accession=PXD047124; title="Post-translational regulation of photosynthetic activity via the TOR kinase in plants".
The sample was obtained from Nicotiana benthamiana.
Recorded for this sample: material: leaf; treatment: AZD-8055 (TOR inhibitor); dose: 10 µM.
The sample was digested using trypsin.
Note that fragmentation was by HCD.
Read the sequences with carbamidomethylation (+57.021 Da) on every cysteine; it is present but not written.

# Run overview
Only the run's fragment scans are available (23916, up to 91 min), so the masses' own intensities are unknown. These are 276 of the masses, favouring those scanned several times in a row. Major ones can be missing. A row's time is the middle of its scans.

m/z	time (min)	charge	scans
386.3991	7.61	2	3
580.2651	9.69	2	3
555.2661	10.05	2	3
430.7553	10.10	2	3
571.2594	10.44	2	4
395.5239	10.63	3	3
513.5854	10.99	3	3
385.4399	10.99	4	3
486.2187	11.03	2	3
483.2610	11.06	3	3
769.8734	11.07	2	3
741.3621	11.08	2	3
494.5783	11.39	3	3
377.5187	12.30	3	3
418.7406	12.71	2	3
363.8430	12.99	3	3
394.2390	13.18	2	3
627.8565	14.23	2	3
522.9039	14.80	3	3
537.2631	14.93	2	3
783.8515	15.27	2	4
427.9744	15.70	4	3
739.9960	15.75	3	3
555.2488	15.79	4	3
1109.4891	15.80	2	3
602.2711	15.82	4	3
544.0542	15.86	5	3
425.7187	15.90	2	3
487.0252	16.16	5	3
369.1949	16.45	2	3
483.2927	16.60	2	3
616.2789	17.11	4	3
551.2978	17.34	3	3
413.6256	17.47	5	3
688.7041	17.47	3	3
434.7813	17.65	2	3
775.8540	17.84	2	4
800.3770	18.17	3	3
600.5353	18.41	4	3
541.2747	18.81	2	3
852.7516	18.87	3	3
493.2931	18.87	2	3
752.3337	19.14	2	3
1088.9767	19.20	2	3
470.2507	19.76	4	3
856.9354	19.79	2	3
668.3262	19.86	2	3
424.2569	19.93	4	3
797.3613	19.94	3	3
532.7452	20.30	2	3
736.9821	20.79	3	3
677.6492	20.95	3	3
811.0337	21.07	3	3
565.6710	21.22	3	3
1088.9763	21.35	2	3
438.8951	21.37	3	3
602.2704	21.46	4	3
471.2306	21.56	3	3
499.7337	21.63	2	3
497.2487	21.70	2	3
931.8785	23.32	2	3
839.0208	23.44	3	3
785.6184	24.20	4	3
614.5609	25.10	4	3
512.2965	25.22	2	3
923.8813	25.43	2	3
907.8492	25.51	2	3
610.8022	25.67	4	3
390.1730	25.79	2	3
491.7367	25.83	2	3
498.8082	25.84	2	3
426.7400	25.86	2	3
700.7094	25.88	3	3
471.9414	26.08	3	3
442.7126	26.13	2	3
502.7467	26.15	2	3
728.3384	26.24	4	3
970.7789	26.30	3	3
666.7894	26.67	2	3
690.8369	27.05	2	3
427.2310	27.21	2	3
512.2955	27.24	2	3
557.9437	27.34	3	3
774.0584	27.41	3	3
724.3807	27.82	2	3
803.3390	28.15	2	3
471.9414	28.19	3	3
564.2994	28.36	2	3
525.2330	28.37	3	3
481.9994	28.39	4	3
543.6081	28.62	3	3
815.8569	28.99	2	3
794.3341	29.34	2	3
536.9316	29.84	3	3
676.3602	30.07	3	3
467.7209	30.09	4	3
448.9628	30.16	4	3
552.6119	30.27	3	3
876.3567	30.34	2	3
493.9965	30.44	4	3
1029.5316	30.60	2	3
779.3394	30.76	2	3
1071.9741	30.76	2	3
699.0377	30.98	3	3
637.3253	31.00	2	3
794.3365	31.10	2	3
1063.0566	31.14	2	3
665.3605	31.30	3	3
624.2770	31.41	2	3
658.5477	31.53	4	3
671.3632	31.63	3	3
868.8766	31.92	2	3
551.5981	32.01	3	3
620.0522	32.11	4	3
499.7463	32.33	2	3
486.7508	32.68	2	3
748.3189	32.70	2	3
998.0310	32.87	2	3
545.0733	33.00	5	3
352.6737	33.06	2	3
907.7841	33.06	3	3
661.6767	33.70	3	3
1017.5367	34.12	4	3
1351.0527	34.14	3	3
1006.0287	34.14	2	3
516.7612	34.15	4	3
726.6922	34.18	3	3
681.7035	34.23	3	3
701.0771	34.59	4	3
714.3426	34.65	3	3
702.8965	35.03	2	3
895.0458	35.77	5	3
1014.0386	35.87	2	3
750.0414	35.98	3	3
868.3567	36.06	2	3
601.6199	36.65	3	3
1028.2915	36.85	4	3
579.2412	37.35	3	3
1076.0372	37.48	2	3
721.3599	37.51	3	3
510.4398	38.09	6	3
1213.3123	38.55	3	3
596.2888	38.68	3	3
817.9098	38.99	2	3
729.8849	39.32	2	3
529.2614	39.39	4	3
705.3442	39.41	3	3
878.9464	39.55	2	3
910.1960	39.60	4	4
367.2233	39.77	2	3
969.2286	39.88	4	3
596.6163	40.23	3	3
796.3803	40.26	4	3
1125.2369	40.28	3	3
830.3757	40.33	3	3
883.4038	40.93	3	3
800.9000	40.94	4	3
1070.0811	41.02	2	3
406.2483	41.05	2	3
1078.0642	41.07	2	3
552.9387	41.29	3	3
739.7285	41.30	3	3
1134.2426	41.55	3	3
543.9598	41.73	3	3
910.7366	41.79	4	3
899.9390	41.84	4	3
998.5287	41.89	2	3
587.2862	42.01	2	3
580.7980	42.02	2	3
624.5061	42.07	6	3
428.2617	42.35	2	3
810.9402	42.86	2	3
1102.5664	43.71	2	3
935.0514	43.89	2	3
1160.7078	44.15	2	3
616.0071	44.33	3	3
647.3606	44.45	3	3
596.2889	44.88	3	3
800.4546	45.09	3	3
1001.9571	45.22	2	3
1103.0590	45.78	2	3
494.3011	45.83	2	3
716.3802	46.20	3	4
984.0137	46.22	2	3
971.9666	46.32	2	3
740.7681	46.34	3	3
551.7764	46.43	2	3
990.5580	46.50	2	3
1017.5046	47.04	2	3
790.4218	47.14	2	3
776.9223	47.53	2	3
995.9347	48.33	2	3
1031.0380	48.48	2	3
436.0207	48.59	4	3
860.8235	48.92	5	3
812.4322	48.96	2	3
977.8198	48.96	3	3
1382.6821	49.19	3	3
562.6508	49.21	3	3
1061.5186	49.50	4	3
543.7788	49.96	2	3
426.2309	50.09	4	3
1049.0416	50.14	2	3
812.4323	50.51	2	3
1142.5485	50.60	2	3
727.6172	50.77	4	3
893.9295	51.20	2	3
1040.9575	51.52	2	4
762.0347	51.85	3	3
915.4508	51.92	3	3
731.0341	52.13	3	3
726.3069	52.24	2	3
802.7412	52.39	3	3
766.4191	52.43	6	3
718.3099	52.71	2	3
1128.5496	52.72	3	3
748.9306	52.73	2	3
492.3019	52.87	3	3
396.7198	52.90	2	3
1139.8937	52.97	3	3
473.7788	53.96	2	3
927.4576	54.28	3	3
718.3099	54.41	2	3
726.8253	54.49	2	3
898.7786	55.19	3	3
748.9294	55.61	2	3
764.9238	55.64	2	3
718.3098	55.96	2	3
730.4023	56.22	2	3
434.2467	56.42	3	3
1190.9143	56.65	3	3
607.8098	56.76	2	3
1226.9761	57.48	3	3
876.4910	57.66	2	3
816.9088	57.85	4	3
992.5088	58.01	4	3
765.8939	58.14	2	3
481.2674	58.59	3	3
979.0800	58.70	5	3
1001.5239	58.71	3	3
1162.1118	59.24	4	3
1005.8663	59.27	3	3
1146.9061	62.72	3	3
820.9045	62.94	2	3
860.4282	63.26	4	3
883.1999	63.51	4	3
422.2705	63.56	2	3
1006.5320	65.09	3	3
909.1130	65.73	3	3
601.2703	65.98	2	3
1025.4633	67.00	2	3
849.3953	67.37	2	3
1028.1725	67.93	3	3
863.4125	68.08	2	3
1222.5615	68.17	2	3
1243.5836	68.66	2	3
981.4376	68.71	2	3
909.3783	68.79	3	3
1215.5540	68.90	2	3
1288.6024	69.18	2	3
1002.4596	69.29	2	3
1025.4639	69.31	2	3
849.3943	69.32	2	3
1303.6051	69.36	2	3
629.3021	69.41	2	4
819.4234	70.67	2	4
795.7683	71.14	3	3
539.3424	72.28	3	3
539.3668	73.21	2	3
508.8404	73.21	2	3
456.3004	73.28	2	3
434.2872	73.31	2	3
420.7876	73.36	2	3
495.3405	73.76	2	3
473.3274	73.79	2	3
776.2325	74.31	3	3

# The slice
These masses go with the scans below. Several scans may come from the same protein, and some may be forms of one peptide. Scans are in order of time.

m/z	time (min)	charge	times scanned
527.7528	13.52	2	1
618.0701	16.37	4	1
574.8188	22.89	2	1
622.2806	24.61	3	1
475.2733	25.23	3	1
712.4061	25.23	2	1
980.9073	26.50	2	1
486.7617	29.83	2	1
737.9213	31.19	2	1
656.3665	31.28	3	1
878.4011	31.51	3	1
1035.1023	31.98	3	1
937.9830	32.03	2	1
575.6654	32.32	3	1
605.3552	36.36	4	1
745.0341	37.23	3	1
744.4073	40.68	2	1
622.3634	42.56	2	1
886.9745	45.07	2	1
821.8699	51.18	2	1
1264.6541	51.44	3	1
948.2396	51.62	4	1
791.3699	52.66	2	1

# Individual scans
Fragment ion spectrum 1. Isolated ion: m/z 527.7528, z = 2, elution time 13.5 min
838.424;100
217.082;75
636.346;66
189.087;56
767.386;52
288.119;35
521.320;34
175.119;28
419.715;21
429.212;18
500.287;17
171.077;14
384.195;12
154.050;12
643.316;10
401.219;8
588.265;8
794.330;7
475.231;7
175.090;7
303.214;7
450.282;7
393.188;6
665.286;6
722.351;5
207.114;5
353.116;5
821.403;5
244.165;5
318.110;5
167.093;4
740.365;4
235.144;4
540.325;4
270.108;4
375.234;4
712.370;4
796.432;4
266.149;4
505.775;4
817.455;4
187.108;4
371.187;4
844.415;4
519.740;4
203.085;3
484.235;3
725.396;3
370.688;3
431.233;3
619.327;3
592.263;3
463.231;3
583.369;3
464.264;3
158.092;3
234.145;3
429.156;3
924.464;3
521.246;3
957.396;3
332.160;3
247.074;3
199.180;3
Peaks accounted for: y1 = 175.119; y2 = 303.214; y3 = 450.282; y4 = 521.320; y5 = 636.346; y6 = 767.386; y6++ = 384.195; y7 = 838.424; y7++ = 419.715; y8++ = 484.235; b2 = 217.082; b3 = 288.119; y1-NH3 = 158.092; y7-NH3 = 821.403; y8-H2O++ = 475.231; b3-H2O = 270.108; a2 = 189.087; int(AM-CO) = 175.090; int(AM) = 203.085; int(MD) = 247.074; int(AMD) = 318.110
Ranked matches:
1. SEAMDAFKR [0.99]
Source protein: Heterogeneous nuclear ribonucleoprotein R-like isoform X2 (LOC104213308, A0A1U7V7Z0, Nicotiana sylvestris)

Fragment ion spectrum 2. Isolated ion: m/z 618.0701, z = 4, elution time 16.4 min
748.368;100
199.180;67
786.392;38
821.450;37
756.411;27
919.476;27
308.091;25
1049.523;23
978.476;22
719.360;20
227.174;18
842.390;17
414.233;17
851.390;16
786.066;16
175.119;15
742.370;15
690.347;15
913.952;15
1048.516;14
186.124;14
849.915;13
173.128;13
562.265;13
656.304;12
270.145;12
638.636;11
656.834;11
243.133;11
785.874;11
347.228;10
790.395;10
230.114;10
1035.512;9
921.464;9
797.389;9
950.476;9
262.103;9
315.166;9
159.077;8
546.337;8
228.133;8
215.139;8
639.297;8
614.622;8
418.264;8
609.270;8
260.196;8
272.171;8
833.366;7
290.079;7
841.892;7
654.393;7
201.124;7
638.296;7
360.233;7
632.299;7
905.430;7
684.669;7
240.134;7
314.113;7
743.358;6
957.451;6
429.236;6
Peaks accounted for: y2 = 260.196; y3 = 347.228; y4 = 418.264; y6 = 654.393; y12++ = 656.834; y14++ = 785.874; y15++ = 849.915; y16++ = 913.952; y17++ = 978.476; y18+++ = 690.347; y19+++ = 719.360; y20+++ = 748.368; y21+++ = 786.066; b2 = 227.174; b18+++ = 684.669; y4-NH3++ = 201.124; y16-NH3++ = 905.430; a2 = 199.180; int(AS) = 159.077; int(IE-CO) = 215.139; int(IE) = 243.133
Ranked matches:
1. IISSIEQKEESRGNEDHVASIK [0.99]
Source protein: 14-3-3-like protein 16R (LOC104223930, A0A1U7W582, Nicotiana sylvestris)

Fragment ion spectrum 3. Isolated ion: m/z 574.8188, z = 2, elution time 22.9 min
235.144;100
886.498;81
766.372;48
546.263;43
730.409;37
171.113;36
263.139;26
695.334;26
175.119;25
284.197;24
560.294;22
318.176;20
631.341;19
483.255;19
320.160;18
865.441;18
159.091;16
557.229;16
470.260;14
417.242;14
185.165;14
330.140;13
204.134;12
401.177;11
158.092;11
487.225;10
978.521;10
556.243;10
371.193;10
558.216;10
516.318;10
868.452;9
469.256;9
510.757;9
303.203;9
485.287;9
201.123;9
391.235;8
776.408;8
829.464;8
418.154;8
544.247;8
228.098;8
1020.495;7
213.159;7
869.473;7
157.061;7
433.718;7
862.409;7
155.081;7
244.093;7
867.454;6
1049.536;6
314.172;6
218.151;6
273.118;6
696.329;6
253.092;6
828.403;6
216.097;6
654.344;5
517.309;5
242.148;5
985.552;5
Peaks accounted for: y2 = 204.134; y3 = 318.176; y4 = 417.242; y5 = 516.318; y6 = 631.341; y7 = 730.409; y9 = 886.498; b2 = 263.139; b3 = 320.160; y9-NH3 = 869.473; a2 = 235.144; int(VVD) = 314.172; int(GVVD) = 371.193
Ranked matches:
1. YVGVVDVVNGK [0.99]
Source protein: Bifunctional aspartokinase/homoserine dehydrogenase, chloroplastic-like (LOC104226285, A0A1U7WD14, Nicotiana sylvestris)

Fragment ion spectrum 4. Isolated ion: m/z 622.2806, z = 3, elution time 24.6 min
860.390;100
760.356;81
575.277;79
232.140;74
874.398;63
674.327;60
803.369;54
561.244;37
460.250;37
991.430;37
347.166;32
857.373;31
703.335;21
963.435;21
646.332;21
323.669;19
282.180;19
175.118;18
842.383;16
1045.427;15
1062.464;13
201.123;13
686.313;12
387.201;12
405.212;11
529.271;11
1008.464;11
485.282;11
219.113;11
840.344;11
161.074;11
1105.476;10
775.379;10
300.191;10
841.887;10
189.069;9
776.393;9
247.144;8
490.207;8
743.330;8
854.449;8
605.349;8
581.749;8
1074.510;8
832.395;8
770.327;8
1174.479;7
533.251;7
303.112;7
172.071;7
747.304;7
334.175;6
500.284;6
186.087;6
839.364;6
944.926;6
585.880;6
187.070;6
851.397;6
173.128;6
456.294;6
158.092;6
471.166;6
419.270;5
Peaks accounted for: y1 = 175.118; y2 = 232.140; y3 = 347.166; y4 = 460.250; y5 = 575.277; y6 = 703.335; y7 = 760.356; y8 = 874.398; y10 = 1062.464; b4 = 490.207; b5 = 561.244; b6 = 674.327; b7 = 803.369; b8 = 860.390; b9 = 991.430; b10 = 1105.476; b11++ = 581.749; y1-NH3 = 158.092; y6-NH3 = 686.313; y7-NH3 = 743.330; y8-NH3 = 857.373; y10-NH3 = 1045.427; y11-NH3 = 1174.479; b8-H2O = 842.383; a5 = 533.251; a6 = 646.332; a7 = 775.379; a8 = 832.395; a9 = 963.435; int(GM-CO) = 161.074; int(NG) = 172.071; int(GQ) = 186.087; int(DA) = 187.070; int(GM) = 189.069; int(GMN) = 303.112
Ranked matches:
1. SMRDAIEGMNGQDLDGR [0.80]
2. AM(ox)RDAIEGMNGQDLDGR [0.10]
More than one peptide fits the precursor and some of the fragments.

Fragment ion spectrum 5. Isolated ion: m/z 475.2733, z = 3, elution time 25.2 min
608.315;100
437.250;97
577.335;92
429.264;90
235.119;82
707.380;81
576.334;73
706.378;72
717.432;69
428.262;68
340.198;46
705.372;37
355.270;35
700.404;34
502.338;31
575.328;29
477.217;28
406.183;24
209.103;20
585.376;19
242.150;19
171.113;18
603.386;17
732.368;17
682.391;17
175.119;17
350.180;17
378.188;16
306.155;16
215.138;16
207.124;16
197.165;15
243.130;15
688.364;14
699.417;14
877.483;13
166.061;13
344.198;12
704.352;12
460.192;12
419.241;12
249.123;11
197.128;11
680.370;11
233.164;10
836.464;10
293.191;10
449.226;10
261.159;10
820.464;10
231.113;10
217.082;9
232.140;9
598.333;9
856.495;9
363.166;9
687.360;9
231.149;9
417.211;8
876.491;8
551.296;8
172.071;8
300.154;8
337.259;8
Peaks accounted for: y3 = 340.198; y4 = 437.250; y5 = 551.296; y6 = 608.315; y7 = 707.380; b3 = 355.270; b4 = 502.338; b5 = 603.386; b6 = 717.432; y4-H2O = 419.241; b3-H2O = 337.259; b5-H2O = 585.376; b5-H2O++ = 293.191; b6-H2O = 699.417; b6-NH3 = 700.404; b8-NH3 = 856.495; b8-H2O++ = 428.262; int(PHA) = 306.155; int(FTN) = 363.166; int(GNPH) = 406.183
Ranked matches:
1. KIIFTNVGNPHAL [0.99]
Source protein: Glutamate--glyoxylate aminotransferase 2 (LOC104216677, A0A1U7VJI5, Nicotiana sylvestris)

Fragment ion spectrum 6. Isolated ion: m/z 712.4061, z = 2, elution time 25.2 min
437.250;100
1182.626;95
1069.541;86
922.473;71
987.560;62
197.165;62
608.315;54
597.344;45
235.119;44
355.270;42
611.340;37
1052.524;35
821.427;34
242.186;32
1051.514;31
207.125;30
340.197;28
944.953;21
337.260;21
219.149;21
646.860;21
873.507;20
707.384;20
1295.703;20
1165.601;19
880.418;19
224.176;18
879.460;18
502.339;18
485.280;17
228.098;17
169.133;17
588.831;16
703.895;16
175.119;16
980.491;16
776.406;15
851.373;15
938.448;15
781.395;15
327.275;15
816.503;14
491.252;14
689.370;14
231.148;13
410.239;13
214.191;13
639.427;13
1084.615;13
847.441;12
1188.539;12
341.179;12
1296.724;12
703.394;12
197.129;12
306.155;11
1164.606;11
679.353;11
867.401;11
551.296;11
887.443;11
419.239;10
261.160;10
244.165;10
The same neutral mass as scan 5, in a different charge state and at about the same time. Recurring here: that scan's b3, b4, y3, y4, y5, y6 and y7.
Peaks accounted for: y3 = 340.197; y4 = 437.250; y5 = 551.296; y6 = 608.315; y7 = 707.384; y8 = 821.427; y9 = 922.473; y10 = 1069.541; y11 = 1182.626; y12 = 1295.703; b2 = 242.186; b3 = 355.270; b4 = 502.339; b7 = 816.503; b9 = 987.560; b10 = 1084.615; b11++ = 611.340; b12++ = 646.860; y4-H2O = 419.239; y10-NH3 = 1052.524; y11-H2O = 1164.606; y11-NH3 = 1165.601; b2-H2O = 224.176; b3-H2O = 337.260; b9-H2O++ = 485.280; a2 = 214.191; a3 = 327.275; parent-NH3++ = 703.895; int(PH-CO) = 207.125; int(PH) = 235.119; int(IF) = 261.160; int(PHA) = 306.155
Ranked matches:
1. KIIFTNVGNPHAL [0.99]
Source protein: Glutamate--glyoxylate aminotransferase 2 (LOC104216677, A0A1U7VJI5, Nicotiana sylvestris)

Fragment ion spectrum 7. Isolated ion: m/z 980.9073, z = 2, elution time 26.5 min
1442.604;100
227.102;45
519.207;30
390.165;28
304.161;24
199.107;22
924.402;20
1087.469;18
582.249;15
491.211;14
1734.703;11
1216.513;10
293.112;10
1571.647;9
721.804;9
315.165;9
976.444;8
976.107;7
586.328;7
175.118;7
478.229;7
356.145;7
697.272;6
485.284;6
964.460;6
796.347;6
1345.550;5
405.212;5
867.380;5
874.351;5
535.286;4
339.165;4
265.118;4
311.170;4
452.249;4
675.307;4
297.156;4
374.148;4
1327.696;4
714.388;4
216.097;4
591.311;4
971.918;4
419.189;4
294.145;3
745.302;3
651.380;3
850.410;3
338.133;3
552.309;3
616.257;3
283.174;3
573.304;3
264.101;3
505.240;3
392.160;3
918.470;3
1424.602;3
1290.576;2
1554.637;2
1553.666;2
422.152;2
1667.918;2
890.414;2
Peaks accounted for: y1 = 175.118; y2 = 304.161; y3 = 419.189; y4 = 582.249; y5 = 697.272; y6 = 796.347; y7 = 867.380; y8 = 924.402; y9 = 1087.469; y10 = 1216.513; y11 = 1345.550; y12 = 1442.604; y12++ = 721.804; y13 = 1571.647; y14 = 1734.703; b2 = 227.102; b3 = 390.165; b4 = 519.207; b5 = 616.257; b6 = 745.302; b7 = 874.351; y12-H2O = 1424.602; y13-NH3 = 1554.637; a2 = 199.107; a4 = 491.211; int(EY-CO) = 265.118; int(EY) = 293.112; int(EPE-H2O) = 338.133; int(EPE) = 356.145; int(EYE) = 422.152
Ranked matches:
1. PEYEPEEYGAVDYDER [0.99]
Source protein: Heterogeneous nuclear ribonucleoprotein R-like isoform X2 (LOC104213308, A0A1U7V7Z0, Nicotiana sylvestris)

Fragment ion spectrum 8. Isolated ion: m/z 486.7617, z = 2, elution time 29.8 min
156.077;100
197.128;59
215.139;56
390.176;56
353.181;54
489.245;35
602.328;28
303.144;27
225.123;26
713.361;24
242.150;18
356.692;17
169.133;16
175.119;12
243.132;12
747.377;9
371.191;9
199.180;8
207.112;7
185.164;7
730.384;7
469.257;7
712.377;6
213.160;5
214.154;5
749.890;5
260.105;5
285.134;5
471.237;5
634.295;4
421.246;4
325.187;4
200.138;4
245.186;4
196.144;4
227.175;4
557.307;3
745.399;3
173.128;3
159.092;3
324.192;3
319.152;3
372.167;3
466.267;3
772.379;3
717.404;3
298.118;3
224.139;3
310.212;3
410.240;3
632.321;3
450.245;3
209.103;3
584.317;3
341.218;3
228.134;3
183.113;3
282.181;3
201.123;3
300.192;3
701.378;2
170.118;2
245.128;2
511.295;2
Peaks accounted for: y1 = 156.077; y2 = 303.144; y3 = 390.176; y4 = 489.245; y4++ = 245.128; y5 = 602.328; y6 = 730.384; b2 = 243.132; b3 = 371.191; y2-H2O = 285.134; y3-H2O = 372.167; y4-H2O = 471.237; y5-H2O = 584.317; y6-H2O = 712.377; y6-NH3 = 713.361; y6-H2O++ = 356.692; b2-H2O = 225.123; b3-H2O = 353.181; b4-H2O = 466.267; a2 = 215.139; int(LV-CO) = 185.164; int(LV) = 213.160; int(LQ-CO) = 214.154; int(LQ) = 242.150; int(LVS-H2O) = 282.181; int(LVS) = 300.192; int(QLV) = 341.218
Ranked matches:
1. ELQLVSFH [0.99]
Source protein: Glutamate--glyoxylate aminotransferase 2 (LOC104216677, A0A1U7VJI5, Nicotiana sylvestris)

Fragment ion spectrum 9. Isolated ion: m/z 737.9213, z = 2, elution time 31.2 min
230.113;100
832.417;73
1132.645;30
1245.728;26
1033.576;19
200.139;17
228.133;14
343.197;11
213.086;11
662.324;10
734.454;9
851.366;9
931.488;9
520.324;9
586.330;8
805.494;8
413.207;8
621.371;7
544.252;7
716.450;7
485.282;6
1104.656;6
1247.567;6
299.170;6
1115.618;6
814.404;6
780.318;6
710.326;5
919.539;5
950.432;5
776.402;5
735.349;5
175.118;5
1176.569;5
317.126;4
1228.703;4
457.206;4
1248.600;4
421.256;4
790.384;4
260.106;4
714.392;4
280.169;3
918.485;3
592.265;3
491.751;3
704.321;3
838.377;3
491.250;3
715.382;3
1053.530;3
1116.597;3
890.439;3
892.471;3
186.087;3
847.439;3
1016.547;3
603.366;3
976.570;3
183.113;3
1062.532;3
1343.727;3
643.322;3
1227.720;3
Peaks accounted for: y2 = 230.113; y3 = 343.197; b4 = 421.256; b5 = 520.324; b6 = 621.371; b7 = 734.454; b8 = 805.494; b9 = 919.539; b11 = 1033.576; b12 = 1132.645; b13 = 1245.728; y2-NH3 = 213.086; b6-H2O = 603.366; b7-H2O = 716.450; b11-NH3 = 1016.547; b12-NH3 = 1115.618; b13-H2O = 1227.720; b13-NH3 = 1228.703; a12 = 1104.656; int(AN) = 186.087; int(IAN) = 299.170
Ranked matches:
1. LLGHVTIANGGVLPN [0.99]
Source protein: Histone H2A (LOC104246844, A0A1U7YAA0, Nicotiana sylvestris)

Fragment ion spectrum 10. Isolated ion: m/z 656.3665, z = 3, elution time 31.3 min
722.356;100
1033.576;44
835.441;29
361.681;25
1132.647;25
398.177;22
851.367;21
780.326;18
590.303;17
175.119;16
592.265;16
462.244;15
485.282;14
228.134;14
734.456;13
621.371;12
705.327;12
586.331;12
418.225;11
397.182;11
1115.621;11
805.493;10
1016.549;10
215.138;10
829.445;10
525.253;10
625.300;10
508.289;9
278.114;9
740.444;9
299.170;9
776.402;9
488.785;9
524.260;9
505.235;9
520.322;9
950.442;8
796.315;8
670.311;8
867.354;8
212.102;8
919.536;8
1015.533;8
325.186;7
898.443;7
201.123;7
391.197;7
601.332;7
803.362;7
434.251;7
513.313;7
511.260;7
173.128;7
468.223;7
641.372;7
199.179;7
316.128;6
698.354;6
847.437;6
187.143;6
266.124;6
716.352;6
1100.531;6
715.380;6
Relative to scan 9, this peptide measures about 492.25 Da heavier. Shared peaks include that scan's b5, b6, b7, b8, b9, b11 and b12. Shifted by that mass: that scan's y2 to 722.356 (y6 here), y3 to 835.441 (y7 here).
Peaks accounted for: y3 = 398.177; y4 = 511.260; y5 = 625.300; y6 = 722.356; y6++ = 361.681; y7 = 835.441; y7++ = 418.225; b5 = 520.322; b6 = 621.371; b7 = 734.456; b8 = 805.493; b9 = 919.536; b10++ = 488.785; b11 = 1033.576; b12 = 1132.647; y6-NH3 = 705.327; y14-H2O++ = 715.380; b11-NH3 = 1016.549; b11-H2O++ = 508.289; b12-NH3 = 1115.621; a2 = 199.179; int(VT-CO) = 173.128; int(TI-CO) = 187.143; int(VT) = 201.123; int(PN) = 212.102; int(TI) = 215.138; int(NI) = 228.134; int(HQ) = 266.124; int(IAN) = 299.170; int(LPN) = 325.186; int(PNIH) = 462.244; int(PNIHQ) = 590.303
Ranked matches:
1. LLGHVTIANGGVLPNIHQN [0.99]
Source protein: Histone H2A (LOC104246844, A0A1U7YAA0, Nicotiana sylvestris)

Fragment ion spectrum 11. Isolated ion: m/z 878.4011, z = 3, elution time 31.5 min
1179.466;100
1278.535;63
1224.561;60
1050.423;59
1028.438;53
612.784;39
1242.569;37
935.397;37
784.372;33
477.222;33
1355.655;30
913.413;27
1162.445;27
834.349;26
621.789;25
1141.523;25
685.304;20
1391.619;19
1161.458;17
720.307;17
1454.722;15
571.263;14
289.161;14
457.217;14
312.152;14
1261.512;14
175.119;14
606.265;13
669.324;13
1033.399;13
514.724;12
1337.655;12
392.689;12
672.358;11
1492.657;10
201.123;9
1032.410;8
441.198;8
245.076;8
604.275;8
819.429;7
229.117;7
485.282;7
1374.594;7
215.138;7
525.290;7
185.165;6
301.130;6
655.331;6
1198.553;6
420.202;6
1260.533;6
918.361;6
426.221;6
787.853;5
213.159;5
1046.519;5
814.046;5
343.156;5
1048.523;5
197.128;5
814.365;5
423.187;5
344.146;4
Peaks accounted for: y1 = 175.119; y2 = 289.161; y3 = 420.202; y4 = 477.222; y5 = 606.265; y6 = 720.307; y7 = 834.349; y8 = 935.397; y9 = 1050.423; y10 = 1179.466; y11 = 1278.535; y12 = 1391.619; y13 = 1492.657; b2 = 301.130; b4 = 457.217; b5 = 571.263; b6 = 685.304; b6++ = 343.156; b7 = 784.372; b7++ = 392.689; b8 = 913.413; b9 = 1028.438; b9++ = 514.724; b10 = 1141.523; b11 = 1242.569; b11++ = 621.789; b12 = 1355.655; b13 = 1454.722; y9-H2O = 1032.410; y9-NH3 = 1033.399; y10-H2O = 1161.458; y10-NH3 = 1162.445; y11-H2O = 1260.533; y11-NH3 = 1261.512; y12-NH3 = 1374.594; b11-H2O = 1224.561; b11-H2O++ = 612.784; b12-H2O = 1337.655; b12-H2O++ = 669.324; int(LV-CO) = 185.165; int(LT-H2O) = 197.128; int(VE-CO) = 201.123; int(LV) = 213.159; int(LT) = 215.138; int(VE) = 229.117; int(ED) = 245.076; int(VED) = 344.146
Ranked matches:
1. HYGVNNVEDLTLVEDTNNEGMNR [0.99]
Source protein: Heterogeneous nuclear ribonucleoprotein R-like isoform X2 (LOC104213308, A0A1U7V7Z0, Nicotiana sylvestris)

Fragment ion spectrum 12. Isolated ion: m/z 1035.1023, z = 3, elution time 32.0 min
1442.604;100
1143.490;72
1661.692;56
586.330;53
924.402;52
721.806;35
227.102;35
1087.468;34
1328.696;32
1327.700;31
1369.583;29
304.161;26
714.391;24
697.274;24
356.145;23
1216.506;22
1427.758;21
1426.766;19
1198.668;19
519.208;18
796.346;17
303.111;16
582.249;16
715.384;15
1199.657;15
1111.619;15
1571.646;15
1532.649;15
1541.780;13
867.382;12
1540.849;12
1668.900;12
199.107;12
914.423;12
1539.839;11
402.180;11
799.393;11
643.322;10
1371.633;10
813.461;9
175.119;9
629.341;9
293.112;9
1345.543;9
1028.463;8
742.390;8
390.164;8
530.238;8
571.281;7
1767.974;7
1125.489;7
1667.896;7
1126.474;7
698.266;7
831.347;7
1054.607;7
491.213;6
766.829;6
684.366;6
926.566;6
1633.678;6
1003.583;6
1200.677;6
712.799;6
Compared with scan 7, the neutral mass is about 1142.49 Da heavier. Shared peaks include that scan's y7, y8, y9, y10, y11, y12, y12++ and y13. Shifted by that mass: that scan's b2 to 1369.583 (b12 here), b3 to 1532.649 (b13 here), b4 to 1661.692 (b14 here).
Peaks accounted for: y1 = 175.119; y2 = 304.161; y4 = 582.249; y5 = 697.274; y6 = 796.346; y7 = 867.382; y8 = 924.402; y9 = 1087.468; y10 = 1216.506; y11 = 1345.543; y12 = 1442.604; y12++ = 721.806; y13 = 1571.646; b5 = 571.281; b6 = 684.366; b7 = 799.393; b8 = 914.423; b9 = 1028.463; b10 = 1143.490; b12 = 1369.583; b13 = 1532.649; b13++ = 766.829; b14 = 1661.692; b14++ = 831.347; y6-NH3++ = 390.164; y12-H2O++ = 712.799; b10-H2O = 1125.489; int(PE-CO) = 199.107; int(PE) = 227.102; int(EY) = 293.112; int(EPE) = 356.145; int(PEYE) = 519.208
Ranked matches:
1. GERLDLDDNDPEYEPEEYGAVDYDER [0.99]
Source protein: Heterogeneous nuclear ribonucleoprotein R-like isoform X2 (LOC104213308, A0A1U7V7Z0, Nicotiana sylvestris)

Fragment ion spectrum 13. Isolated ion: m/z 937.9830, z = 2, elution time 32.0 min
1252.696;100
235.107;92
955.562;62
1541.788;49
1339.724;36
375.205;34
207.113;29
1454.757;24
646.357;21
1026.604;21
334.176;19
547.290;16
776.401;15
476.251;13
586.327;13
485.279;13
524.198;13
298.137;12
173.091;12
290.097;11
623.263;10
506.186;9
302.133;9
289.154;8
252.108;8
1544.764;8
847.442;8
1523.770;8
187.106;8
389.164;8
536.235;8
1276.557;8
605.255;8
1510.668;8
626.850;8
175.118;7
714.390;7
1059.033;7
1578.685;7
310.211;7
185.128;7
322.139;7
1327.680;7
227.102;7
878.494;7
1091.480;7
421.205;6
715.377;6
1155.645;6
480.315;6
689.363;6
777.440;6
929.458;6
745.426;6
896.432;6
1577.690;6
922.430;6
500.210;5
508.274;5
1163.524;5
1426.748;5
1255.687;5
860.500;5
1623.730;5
Peaks accounted for: y3 = 375.205; y4 = 476.251; y5 = 547.290; y6 = 646.357; y7 = 745.426; y9 = 955.562; y10 = 1026.604; y11 = 1155.645; y12 = 1252.696; y12++ = 626.850; y13 = 1339.724; y14 = 1454.757; y15 = 1541.788; b2 = 235.107; b3 = 334.176; b4 = 421.205; b5 = 536.235; b6 = 623.263; y15-H2O = 1523.770; y17-H2O++ = 847.442; b6-H2O = 605.255; a2 = 207.113; parent-NH3++ = 929.458; int(AT) = 173.091; int(VS) = 187.106; int(PE) = 227.102; int(SDS) = 290.097; int(PEA) = 298.137; int(VSD) = 302.133; int(PLV) = 310.211; int(VSDS) = 389.164; int(PLVVA) = 480.315; int(PEAPL) = 508.274
Ranked matches:
1. YAVSDSPEAPLVVATPMK [0.99]
Source protein: Protein CYPRO4 (LOC104222906, A0A1U7VXM5, Nicotiana sylvestris)

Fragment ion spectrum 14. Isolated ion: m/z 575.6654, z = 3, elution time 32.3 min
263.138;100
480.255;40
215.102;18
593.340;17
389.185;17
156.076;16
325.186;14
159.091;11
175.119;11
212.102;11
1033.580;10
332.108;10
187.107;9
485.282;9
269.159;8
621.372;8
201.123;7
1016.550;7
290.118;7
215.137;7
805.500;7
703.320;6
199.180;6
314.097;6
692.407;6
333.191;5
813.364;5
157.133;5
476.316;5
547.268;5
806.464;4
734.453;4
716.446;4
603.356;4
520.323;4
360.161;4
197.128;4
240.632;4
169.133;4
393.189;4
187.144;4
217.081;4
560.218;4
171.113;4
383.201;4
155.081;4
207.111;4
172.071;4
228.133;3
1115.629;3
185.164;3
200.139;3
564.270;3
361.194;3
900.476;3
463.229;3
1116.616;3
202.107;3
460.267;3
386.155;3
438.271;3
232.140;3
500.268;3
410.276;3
Compared with scan 10, this peptide measures about 242.10 Da lighter. The peaks in common include scan 10's b5, b6, b7, b8 and b11. Shifted by that mass, divided by the ion's charge: that scan's y3 to 156.076 (y1 here), y4 to 269.159 (y2 here), y5 to 383.201 (y3 here), y6 to 480.255 (y4 here), y6++ to 240.632 (y4++ here).
Peaks accounted for: y1 = 156.076; y2 = 269.159; y3 = 383.201; y4 = 480.255; y4++ = 240.632; y5 = 593.340; y6 = 692.407; b5 = 520.323; b6 = 621.372; b7 = 734.453; b8 = 805.500; b9++ = 460.267; b11 = 1033.580; y4-NH3 = 463.229; b6-H2O = 603.356; b7-H2O = 716.446; b11-NH3 = 1016.550; b12-NH3 = 1115.629; a2 = 199.180; int(LPN) = 325.186; int(LPNI) = 438.271
Ranked matches:
1. LLGHVTIANGGVLPNIH [0.99]
Source protein: Histone H2A (LOC104246844, A0A1U7YAA0, Nicotiana sylvestris)

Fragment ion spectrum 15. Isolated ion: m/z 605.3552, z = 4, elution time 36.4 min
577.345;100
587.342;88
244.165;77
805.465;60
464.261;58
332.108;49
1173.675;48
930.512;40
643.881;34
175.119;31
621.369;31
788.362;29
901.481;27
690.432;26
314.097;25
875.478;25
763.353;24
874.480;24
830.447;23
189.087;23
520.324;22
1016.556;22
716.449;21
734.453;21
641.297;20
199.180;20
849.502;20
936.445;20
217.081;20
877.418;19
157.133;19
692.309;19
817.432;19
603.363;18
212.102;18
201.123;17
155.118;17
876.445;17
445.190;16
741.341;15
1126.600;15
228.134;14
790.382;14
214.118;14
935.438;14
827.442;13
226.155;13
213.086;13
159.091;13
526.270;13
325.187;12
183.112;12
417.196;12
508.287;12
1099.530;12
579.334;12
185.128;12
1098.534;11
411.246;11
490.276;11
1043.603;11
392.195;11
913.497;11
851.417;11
Against scan 10, the neutral mass is about 451.31 Da heavier. The peaks in common include scan 10's b5, b6 and b7. Shifted by that mass, divided by the ion's charge: that scan's y3 to 849.502 (y7 here), y6 to 1173.675 (y10 here), y6++ to 587.342 (y10++ here), y7++ to 643.881 (y11++ here).
Peaks accounted for: y2 = 244.165; y7 = 849.502; y10 = 1173.675; y10++ = 587.342; y11++ = 643.881; b5 = 520.324; b6 = 621.369; b7 = 734.453; y2-H2O = 226.155; b6-H2O = 603.363; b7-H2O = 716.449; b11-NH3 = 1016.556; b11-H2O++ = 508.287; a2 = 199.180; int(GGV) = 214.118; int(LPN) = 325.187
Ranked matches:
1. LLGHVTIANGGVLPNIHQNLLPK [0.90]
Source protein: Histone H2A (LOC104246844, A0A1U7YAA0, Nicotiana sylvestris)

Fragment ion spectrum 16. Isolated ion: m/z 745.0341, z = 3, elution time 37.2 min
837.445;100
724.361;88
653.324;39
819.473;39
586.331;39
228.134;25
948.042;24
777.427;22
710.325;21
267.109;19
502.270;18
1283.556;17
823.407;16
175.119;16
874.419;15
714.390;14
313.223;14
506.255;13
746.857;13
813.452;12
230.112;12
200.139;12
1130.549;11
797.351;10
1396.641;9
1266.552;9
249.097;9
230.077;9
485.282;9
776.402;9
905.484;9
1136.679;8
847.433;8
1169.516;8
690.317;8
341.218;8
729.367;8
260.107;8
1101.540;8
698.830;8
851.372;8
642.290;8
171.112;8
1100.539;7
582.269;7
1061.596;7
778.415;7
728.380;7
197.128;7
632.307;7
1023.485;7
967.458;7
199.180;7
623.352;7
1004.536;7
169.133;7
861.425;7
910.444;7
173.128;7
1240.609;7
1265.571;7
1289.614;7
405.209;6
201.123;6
Peaks accounted for: y1 = 175.119; y3 = 405.209; y4 = 506.255; y5 = 653.324; y6 = 724.361; y7 = 837.445; b2 = 267.109; b5 = 582.269; b6 = 710.325; b7 = 823.407; b8 = 910.444; b9 = 967.458; b11 = 1169.516; b12 = 1283.556; b12++ = 642.290; b13 = 1396.641; b13++ = 698.830; b2-H2O = 249.097; b13-NH3++ = 690.317; b14-NH3++ = 746.857; int(LS-CO) = 173.128; int(NI-CO) = 200.139; int(LS) = 201.123; int(NI) = 228.134; int(DN) = 230.077; int(NII) = 341.218
Ranked matches:
1. EHPFAQLSGSDNIIAFTTER [0.99]
Source protein: Bifunctional aspartokinase/homoserine dehydrogenase, chloroplastic-like (LOC104226285, A0A1U7WD14, Nicotiana sylvestris)

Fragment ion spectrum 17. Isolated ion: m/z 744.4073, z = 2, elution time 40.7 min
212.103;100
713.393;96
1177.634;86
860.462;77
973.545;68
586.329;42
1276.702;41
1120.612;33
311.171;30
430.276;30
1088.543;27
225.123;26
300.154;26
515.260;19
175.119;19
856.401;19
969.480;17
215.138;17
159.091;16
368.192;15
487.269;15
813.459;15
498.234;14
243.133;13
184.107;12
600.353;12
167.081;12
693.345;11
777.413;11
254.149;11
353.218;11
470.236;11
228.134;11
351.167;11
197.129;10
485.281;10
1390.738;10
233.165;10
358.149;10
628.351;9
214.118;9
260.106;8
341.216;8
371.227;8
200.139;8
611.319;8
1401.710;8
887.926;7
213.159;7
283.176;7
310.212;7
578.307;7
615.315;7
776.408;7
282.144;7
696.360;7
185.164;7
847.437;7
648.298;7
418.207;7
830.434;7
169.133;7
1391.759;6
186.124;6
Peaks accounted for: y1 = 175.119; y4 = 430.276; y7 = 713.393; y8 = 860.462; y9 = 973.545; y10 = 1120.612; y11 = 1177.634; y12 = 1276.702; y13 = 1390.738; b2 = 212.103; b3 = 311.171; b4 = 368.192; b5 = 515.260; y7-NH3 = 696.360; b4-NH3 = 351.167; b5-NH3 = 498.234; b6-NH3 = 611.319; a2 = 184.107; a3 = 283.176; a5 = 487.269; int(NV-CO) = 186.124; int(NV) = 214.118; int(DAI) = 300.154; int(NVGF) = 418.207
Ranked matches:
1. PNVGFLFPADAIAR [0.99]
Source protein: Glutamate--glyoxylate aminotransferase 2 (LOC104216677, A0A1U7VJI5, Nicotiana sylvestris)

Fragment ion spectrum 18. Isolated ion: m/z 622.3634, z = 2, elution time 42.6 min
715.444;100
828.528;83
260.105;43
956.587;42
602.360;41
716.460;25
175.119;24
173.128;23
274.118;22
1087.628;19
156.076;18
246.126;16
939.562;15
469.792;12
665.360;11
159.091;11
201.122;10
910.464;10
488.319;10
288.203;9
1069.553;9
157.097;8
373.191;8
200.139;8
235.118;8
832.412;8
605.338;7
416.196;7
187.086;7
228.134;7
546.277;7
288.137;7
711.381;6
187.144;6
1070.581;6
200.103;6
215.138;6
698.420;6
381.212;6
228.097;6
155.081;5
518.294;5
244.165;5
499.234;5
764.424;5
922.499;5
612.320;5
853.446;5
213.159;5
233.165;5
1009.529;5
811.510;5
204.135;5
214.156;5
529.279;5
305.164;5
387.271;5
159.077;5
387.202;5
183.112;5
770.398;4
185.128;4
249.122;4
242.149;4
Peaks accounted for: y1 = 175.119; y2 = 288.203; y3 = 387.271; y4 = 488.319; y5 = 602.360; y6 = 715.444; y7 = 828.528; y8 = 956.587; y9 = 1087.628; b2 = 157.097; b3 = 288.137; b4 = 416.196; b5 = 529.279; y6-NH3 = 698.420; y7-NH3 = 811.510; y8-NH3 = 939.562; y8-H2O++ = 469.792; int(TV-CO) = 173.128; int(TV-H2O) = 183.112; int(LN-CO) = 200.139; int(TV) = 201.122; int(VI) = 213.159; int(QI-CO) = 214.156; int(LN) = 228.134; int(QI) = 242.149; int(MQ) = 260.105; int(MQI) = 373.191
Ranked matches:
1. GVMQILNTVIR [0.99]
Source protein: Glutamate--glyoxylate aminotransferase 2 (LOC104216677, A0A1U7VJI5, Nicotiana sylvestris)

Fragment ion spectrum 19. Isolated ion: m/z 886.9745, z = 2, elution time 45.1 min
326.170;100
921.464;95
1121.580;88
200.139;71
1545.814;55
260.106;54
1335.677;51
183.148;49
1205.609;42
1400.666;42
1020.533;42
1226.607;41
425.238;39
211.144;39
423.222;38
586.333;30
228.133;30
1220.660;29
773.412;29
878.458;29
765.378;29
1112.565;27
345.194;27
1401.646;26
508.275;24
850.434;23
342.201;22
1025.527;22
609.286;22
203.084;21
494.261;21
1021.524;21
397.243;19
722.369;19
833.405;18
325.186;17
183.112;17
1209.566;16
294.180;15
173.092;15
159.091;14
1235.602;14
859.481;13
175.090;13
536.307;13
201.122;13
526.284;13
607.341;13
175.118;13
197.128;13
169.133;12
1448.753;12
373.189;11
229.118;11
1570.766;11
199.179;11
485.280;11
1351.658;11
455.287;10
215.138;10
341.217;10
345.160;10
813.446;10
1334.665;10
Peaks accounted for: y2 = 294.180; y3 = 423.222; y4 = 494.261; y5 = 609.286; y6 = 722.369; y7 = 850.434; y8 = 921.464; y9 = 1020.533; y10 = 1121.580; y12 = 1335.677; y13 = 1448.753; y14 = 1545.814; y14++ = 773.412; b2 = 228.133; b3 = 325.186; y7-NH3 = 833.405; a2 = 200.139; parent-NH3++ = 878.458; int(VT-H2O) = 183.112; int(LP-CO) = 183.148; int(VT) = 201.122; int(LP) = 211.144; int(LD) = 229.118; int(PLD) = 326.170; int(PLDV) = 425.238; int(PLDVT) = 526.284
Ranked matches:
1. NLPLDVTVAQLDAEFK [0.99]
Source protein: Ras GTPase-activating protein-binding protein 2 (LOC104216214, A0A1U7VHZ2, Nicotiana sylvestris)

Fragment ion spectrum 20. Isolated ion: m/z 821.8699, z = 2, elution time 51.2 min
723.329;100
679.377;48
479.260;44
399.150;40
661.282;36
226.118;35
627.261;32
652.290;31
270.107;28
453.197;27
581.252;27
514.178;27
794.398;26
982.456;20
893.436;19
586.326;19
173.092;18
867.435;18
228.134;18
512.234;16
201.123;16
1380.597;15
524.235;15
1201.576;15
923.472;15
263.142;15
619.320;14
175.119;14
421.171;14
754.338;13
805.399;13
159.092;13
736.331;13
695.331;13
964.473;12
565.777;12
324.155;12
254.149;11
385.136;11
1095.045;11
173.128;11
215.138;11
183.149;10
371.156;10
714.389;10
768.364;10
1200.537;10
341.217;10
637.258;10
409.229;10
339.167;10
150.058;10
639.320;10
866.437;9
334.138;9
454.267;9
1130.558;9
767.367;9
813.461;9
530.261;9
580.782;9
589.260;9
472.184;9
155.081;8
Peaks accounted for: y1 = 150.058; y2 = 263.142; y6 = 661.282; b7 = 754.338; b8 = 867.435; b9 = 982.456; b13 = 1380.597; b6-H2O = 589.260; b7-H2O = 736.331
Ranked matches:
1. VSFADSFIDPGDEIM [0.90]
Source protein: Heterogeneous nuclear ribonucleoprotein R-like isoform X2 (LOC104213308, A0A1U7V7Z0, Nicotiana sylvestris)

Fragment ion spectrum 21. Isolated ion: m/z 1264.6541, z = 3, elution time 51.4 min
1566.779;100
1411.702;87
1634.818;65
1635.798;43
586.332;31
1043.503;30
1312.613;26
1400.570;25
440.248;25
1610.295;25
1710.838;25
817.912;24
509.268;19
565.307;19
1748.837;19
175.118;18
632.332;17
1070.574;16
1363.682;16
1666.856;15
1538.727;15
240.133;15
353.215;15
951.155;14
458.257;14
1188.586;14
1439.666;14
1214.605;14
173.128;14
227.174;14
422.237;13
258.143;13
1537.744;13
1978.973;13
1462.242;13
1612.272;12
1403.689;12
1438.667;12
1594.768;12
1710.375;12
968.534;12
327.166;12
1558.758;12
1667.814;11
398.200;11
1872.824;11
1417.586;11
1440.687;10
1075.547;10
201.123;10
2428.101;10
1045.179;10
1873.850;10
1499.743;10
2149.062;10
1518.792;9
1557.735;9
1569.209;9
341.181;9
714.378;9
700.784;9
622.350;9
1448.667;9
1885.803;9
Peaks accounted for: y1 = 175.118; y4 = 565.307; y8 = 1043.503; y11 = 1312.613; y12 = 1440.687; y13 = 1537.744; y14 = 1634.818; y14++ = 817.912; y15 = 1748.837; y17 = 1978.973; y19 = 2149.062; y25++ = 1411.702; y28++ = 1566.779; y29++ = 1610.295; y30++ = 1666.856; y31++ = 1710.375; b3 = 258.143; b5 = 458.257; b10 = 968.534; b3-H2O = 240.133; b4-H2O = 353.215; b5-H2O = 440.248; int(SI-CO) = 173.128; int(SI) = 201.123; int(SPNV) = 398.200
Ranked matches:
1. VASISLSPNVPGQIFMGLMVNPPKPGDISYDQYVR picked at isotope +2 [0.90]
Source protein: Glutamate--glyoxylate aminotransferase 2 (LOC104216677, A0A1U7VJI5, Nicotiana sylvestris)

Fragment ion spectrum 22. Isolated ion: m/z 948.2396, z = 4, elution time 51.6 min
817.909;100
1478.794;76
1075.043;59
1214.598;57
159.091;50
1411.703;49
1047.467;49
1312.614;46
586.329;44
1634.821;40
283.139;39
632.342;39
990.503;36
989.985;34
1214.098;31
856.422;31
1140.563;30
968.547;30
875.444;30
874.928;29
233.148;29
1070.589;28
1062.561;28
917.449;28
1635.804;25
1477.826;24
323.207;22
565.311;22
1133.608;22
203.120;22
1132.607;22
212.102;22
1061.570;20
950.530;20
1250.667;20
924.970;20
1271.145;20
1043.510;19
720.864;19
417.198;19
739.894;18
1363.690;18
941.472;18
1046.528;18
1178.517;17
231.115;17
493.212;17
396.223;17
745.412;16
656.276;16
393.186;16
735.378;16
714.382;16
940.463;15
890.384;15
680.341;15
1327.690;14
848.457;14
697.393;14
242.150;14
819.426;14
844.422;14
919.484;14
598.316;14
Peaks accounted for: y4 = 565.311; y5 = 680.341; y8 = 1043.510; y11 = 1312.614; y12++ = 720.864; y14 = 1634.821; y14++ = 817.909; y15++ = 874.928; y17++ = 989.985; y18++ = 1046.528; y19++ = 1075.043; y20++ = 1140.563; y21++ = 1214.098; y25++ = 1411.703; y25+++ = 941.472; b10 = 968.547; b13 = 1250.667; b10-H2O = 950.530; int(PGQ) = 283.139; int(PPK) = 323.207; int(PGQI) = 396.223; y21++ iso1 = 1214.598
Ranked matches:
1. VASISLSPNVPGQIFMGLMVNPPKPGDISYDQYVR [0.90]
Source protein: Glutamate--glyoxylate aminotransferase 2 (LOC104216677, A0A1U7VJI5, Nicotiana sylvestris)

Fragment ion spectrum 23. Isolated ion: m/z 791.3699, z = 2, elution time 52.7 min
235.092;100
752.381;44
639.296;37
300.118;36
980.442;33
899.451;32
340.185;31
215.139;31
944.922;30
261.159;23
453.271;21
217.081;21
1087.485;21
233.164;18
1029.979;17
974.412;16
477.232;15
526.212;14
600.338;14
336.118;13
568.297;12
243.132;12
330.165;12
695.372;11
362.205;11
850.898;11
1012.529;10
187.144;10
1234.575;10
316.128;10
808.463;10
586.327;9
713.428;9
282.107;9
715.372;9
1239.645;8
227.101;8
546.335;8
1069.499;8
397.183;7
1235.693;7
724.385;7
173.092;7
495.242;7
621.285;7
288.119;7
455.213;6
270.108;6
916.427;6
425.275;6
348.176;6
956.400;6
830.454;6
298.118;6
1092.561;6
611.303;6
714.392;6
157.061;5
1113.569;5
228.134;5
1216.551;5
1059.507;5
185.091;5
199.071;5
Peaks accounted for: y2 = 235.092; y3 = 348.176; y4 = 495.242; b3 = 336.118; b9 = 974.412; b10 = 1087.485; b11 = 1234.575; y2-H2O = 217.081; y3-H2O = 330.165; y4-H2O = 477.232; b9-H2O = 956.400; b11-H2O = 1216.551; int(PSD-H2O) = 282.107; int(PSD) = 300.118; int(PEL) = 340.185; int(FLT) = 362.205; int(PELI) = 453.271; int(DPEL) = 455.213; int(PSDPE) = 526.212; int(PELIF) = 600.338; int(PSDPEL) = 639.296
Ranked matches:
1. DGYPSDPELIFLTD [0.90]
Source protein: Glutamate--glyoxylate aminotransferase 2 (LOC104216677, A0A1U7VJI5, Nicotiana sylvestris)

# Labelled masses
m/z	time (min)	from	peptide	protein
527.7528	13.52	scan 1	SEAMDAFKR	Heterogeneous nuclear ribonucleoprotein R-like isoform X2 (A0A1U7V7Z0)
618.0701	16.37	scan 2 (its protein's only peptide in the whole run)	IISSIEQKEESRGNEDHVASIK	14-3-3-like protein 16R (A0A1U7W582) (rests on one peptide)
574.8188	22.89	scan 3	YVGVVDVVNGK	Bifunctional aspartokinase/homoserine dehydrogenase, chloroplastic-like (A0A1U7WD14)
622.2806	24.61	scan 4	SMRDAIEGMNGQDLDGR (uncertain)	-
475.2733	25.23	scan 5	KIIFTNVGNPHAL	Glutamate--glyoxylate aminotransferase 2 (A0A1U7VJI5)
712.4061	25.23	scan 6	KIIFTNVGNPHAL	Glutamate--glyoxylate aminotransferase 2 (A0A1U7VJI5)
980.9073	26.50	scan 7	PEYEPEEYGAVDYDER	Heterogeneous nuclear ribonucleoprotein R-like isoform X2 (A0A1U7V7Z0)
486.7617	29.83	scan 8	ELQLVSFH	Glutamate--glyoxylate aminotransferase 2 (A0A1U7VJI5)
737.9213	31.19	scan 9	LLGHVTIANGGVLPN	Histone H2A (A0A1U7YAA0)
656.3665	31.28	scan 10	LLGHVTIANGGVLPNIHQN	Histone H2A (A0A1U7YAA0)
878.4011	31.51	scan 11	HYGVNNVEDLTLVEDTNNEGMNR	Heterogeneous nuclear ribonucleoprotein R-like isoform X2 (A0A1U7V7Z0)
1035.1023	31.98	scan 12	GERLDLDDNDPEYEPEEYGAVDYDER	Heterogeneous nuclear ribonucleoprotein R-like isoform X2 (A0A1U7V7Z0)
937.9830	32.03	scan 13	YAVSDSPEAPLVVATPMK	Protein CYPRO4 (A0A1U7VXM5)
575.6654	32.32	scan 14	LLGHVTIANGGVLPNIH	Histone H2A (A0A1U7YAA0)
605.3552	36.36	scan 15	LLGHVTIANGGVLPNIHQNLLPK	Histone H2A (A0A1U7YAA0)
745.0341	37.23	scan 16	EHPFAQLSGSDNIIAFTTER	Bifunctional aspartokinase/homoserine dehydrogenase, chloroplastic-like (A0A1U7WD14)
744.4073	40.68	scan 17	PNVGFLFPADAIAR	Glutamate--glyoxylate aminotransferase 2 (A0A1U7VJI5)
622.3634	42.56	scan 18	GVMQILNTVIR	Glutamate--glyoxylate aminotransferase 2 (A0A1U7VJI5)
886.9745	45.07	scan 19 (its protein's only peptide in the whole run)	NLPLDVTVAQLDAEFK	Ras GTPase-activating protein-binding protein 2 (A0A1U7VHZ2) (rests on one peptide)
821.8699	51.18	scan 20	VSFADSFIDPGDEIM	Heterogeneous nuclear ribonucleoprotein R-like isoform X2 (A0A1U7V7Z0)
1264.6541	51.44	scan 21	VASISLSPNVPGQIFMGLMVNPPKPGDISYDQYVR picked at isotope +2	Glutamate--glyoxylate aminotransferase 2 (A0A1U7VJI5)
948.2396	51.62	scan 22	VASISLSPNVPGQIFMGLMVNPPKPGDISYDQYVR	Glutamate--glyoxylate aminotransferase 2 (A0A1U7VJI5)
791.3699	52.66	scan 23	DGYPSDPELIFLTD	Glutamate--glyoxylate aminotransferase 2 (A0A1U7VJI5)

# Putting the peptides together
- Scans 1, 7, 11, 12 and 20: 5 peptides of Heterogeneous nuclear ribonucleoprotein R-like isoform X2 (LOC104213308, A0A1U7V7Z0, Nicotiana sylvestris). These scans cover residues 101-126, 311-333, 344-352 and 368-382 of its 795 residues.
- Scans 3 and 16: 2 peptides of Bifunctional aspartokinase/homoserine dehydrogenase, chloroplastic-like (LOC104226285, A0A1U7WD14, Nicotiana sylvestris). These scans cover residues 842-852 and 863-882 of its 919 residues.
- Scans 5, 6, 8, 17, 18, 21, 22 and 23: 6 peptides of Glutamate--glyoxylate aminotransferase 2 (LOC104216677, A0A1U7VJI5, Nicotiana sylvestris). These scans cover residues 39-51, 75-88, 124-137, 142-152, 280-287 and 320-354 of its 481 residues.
- Scans 9, 10, 14 and 15: 4 peptides of Histone H2A (LOC104246844, A0A1U7YAA0, Nicotiana sylvestris). These scans cover residues 104-126 of its 142 residues.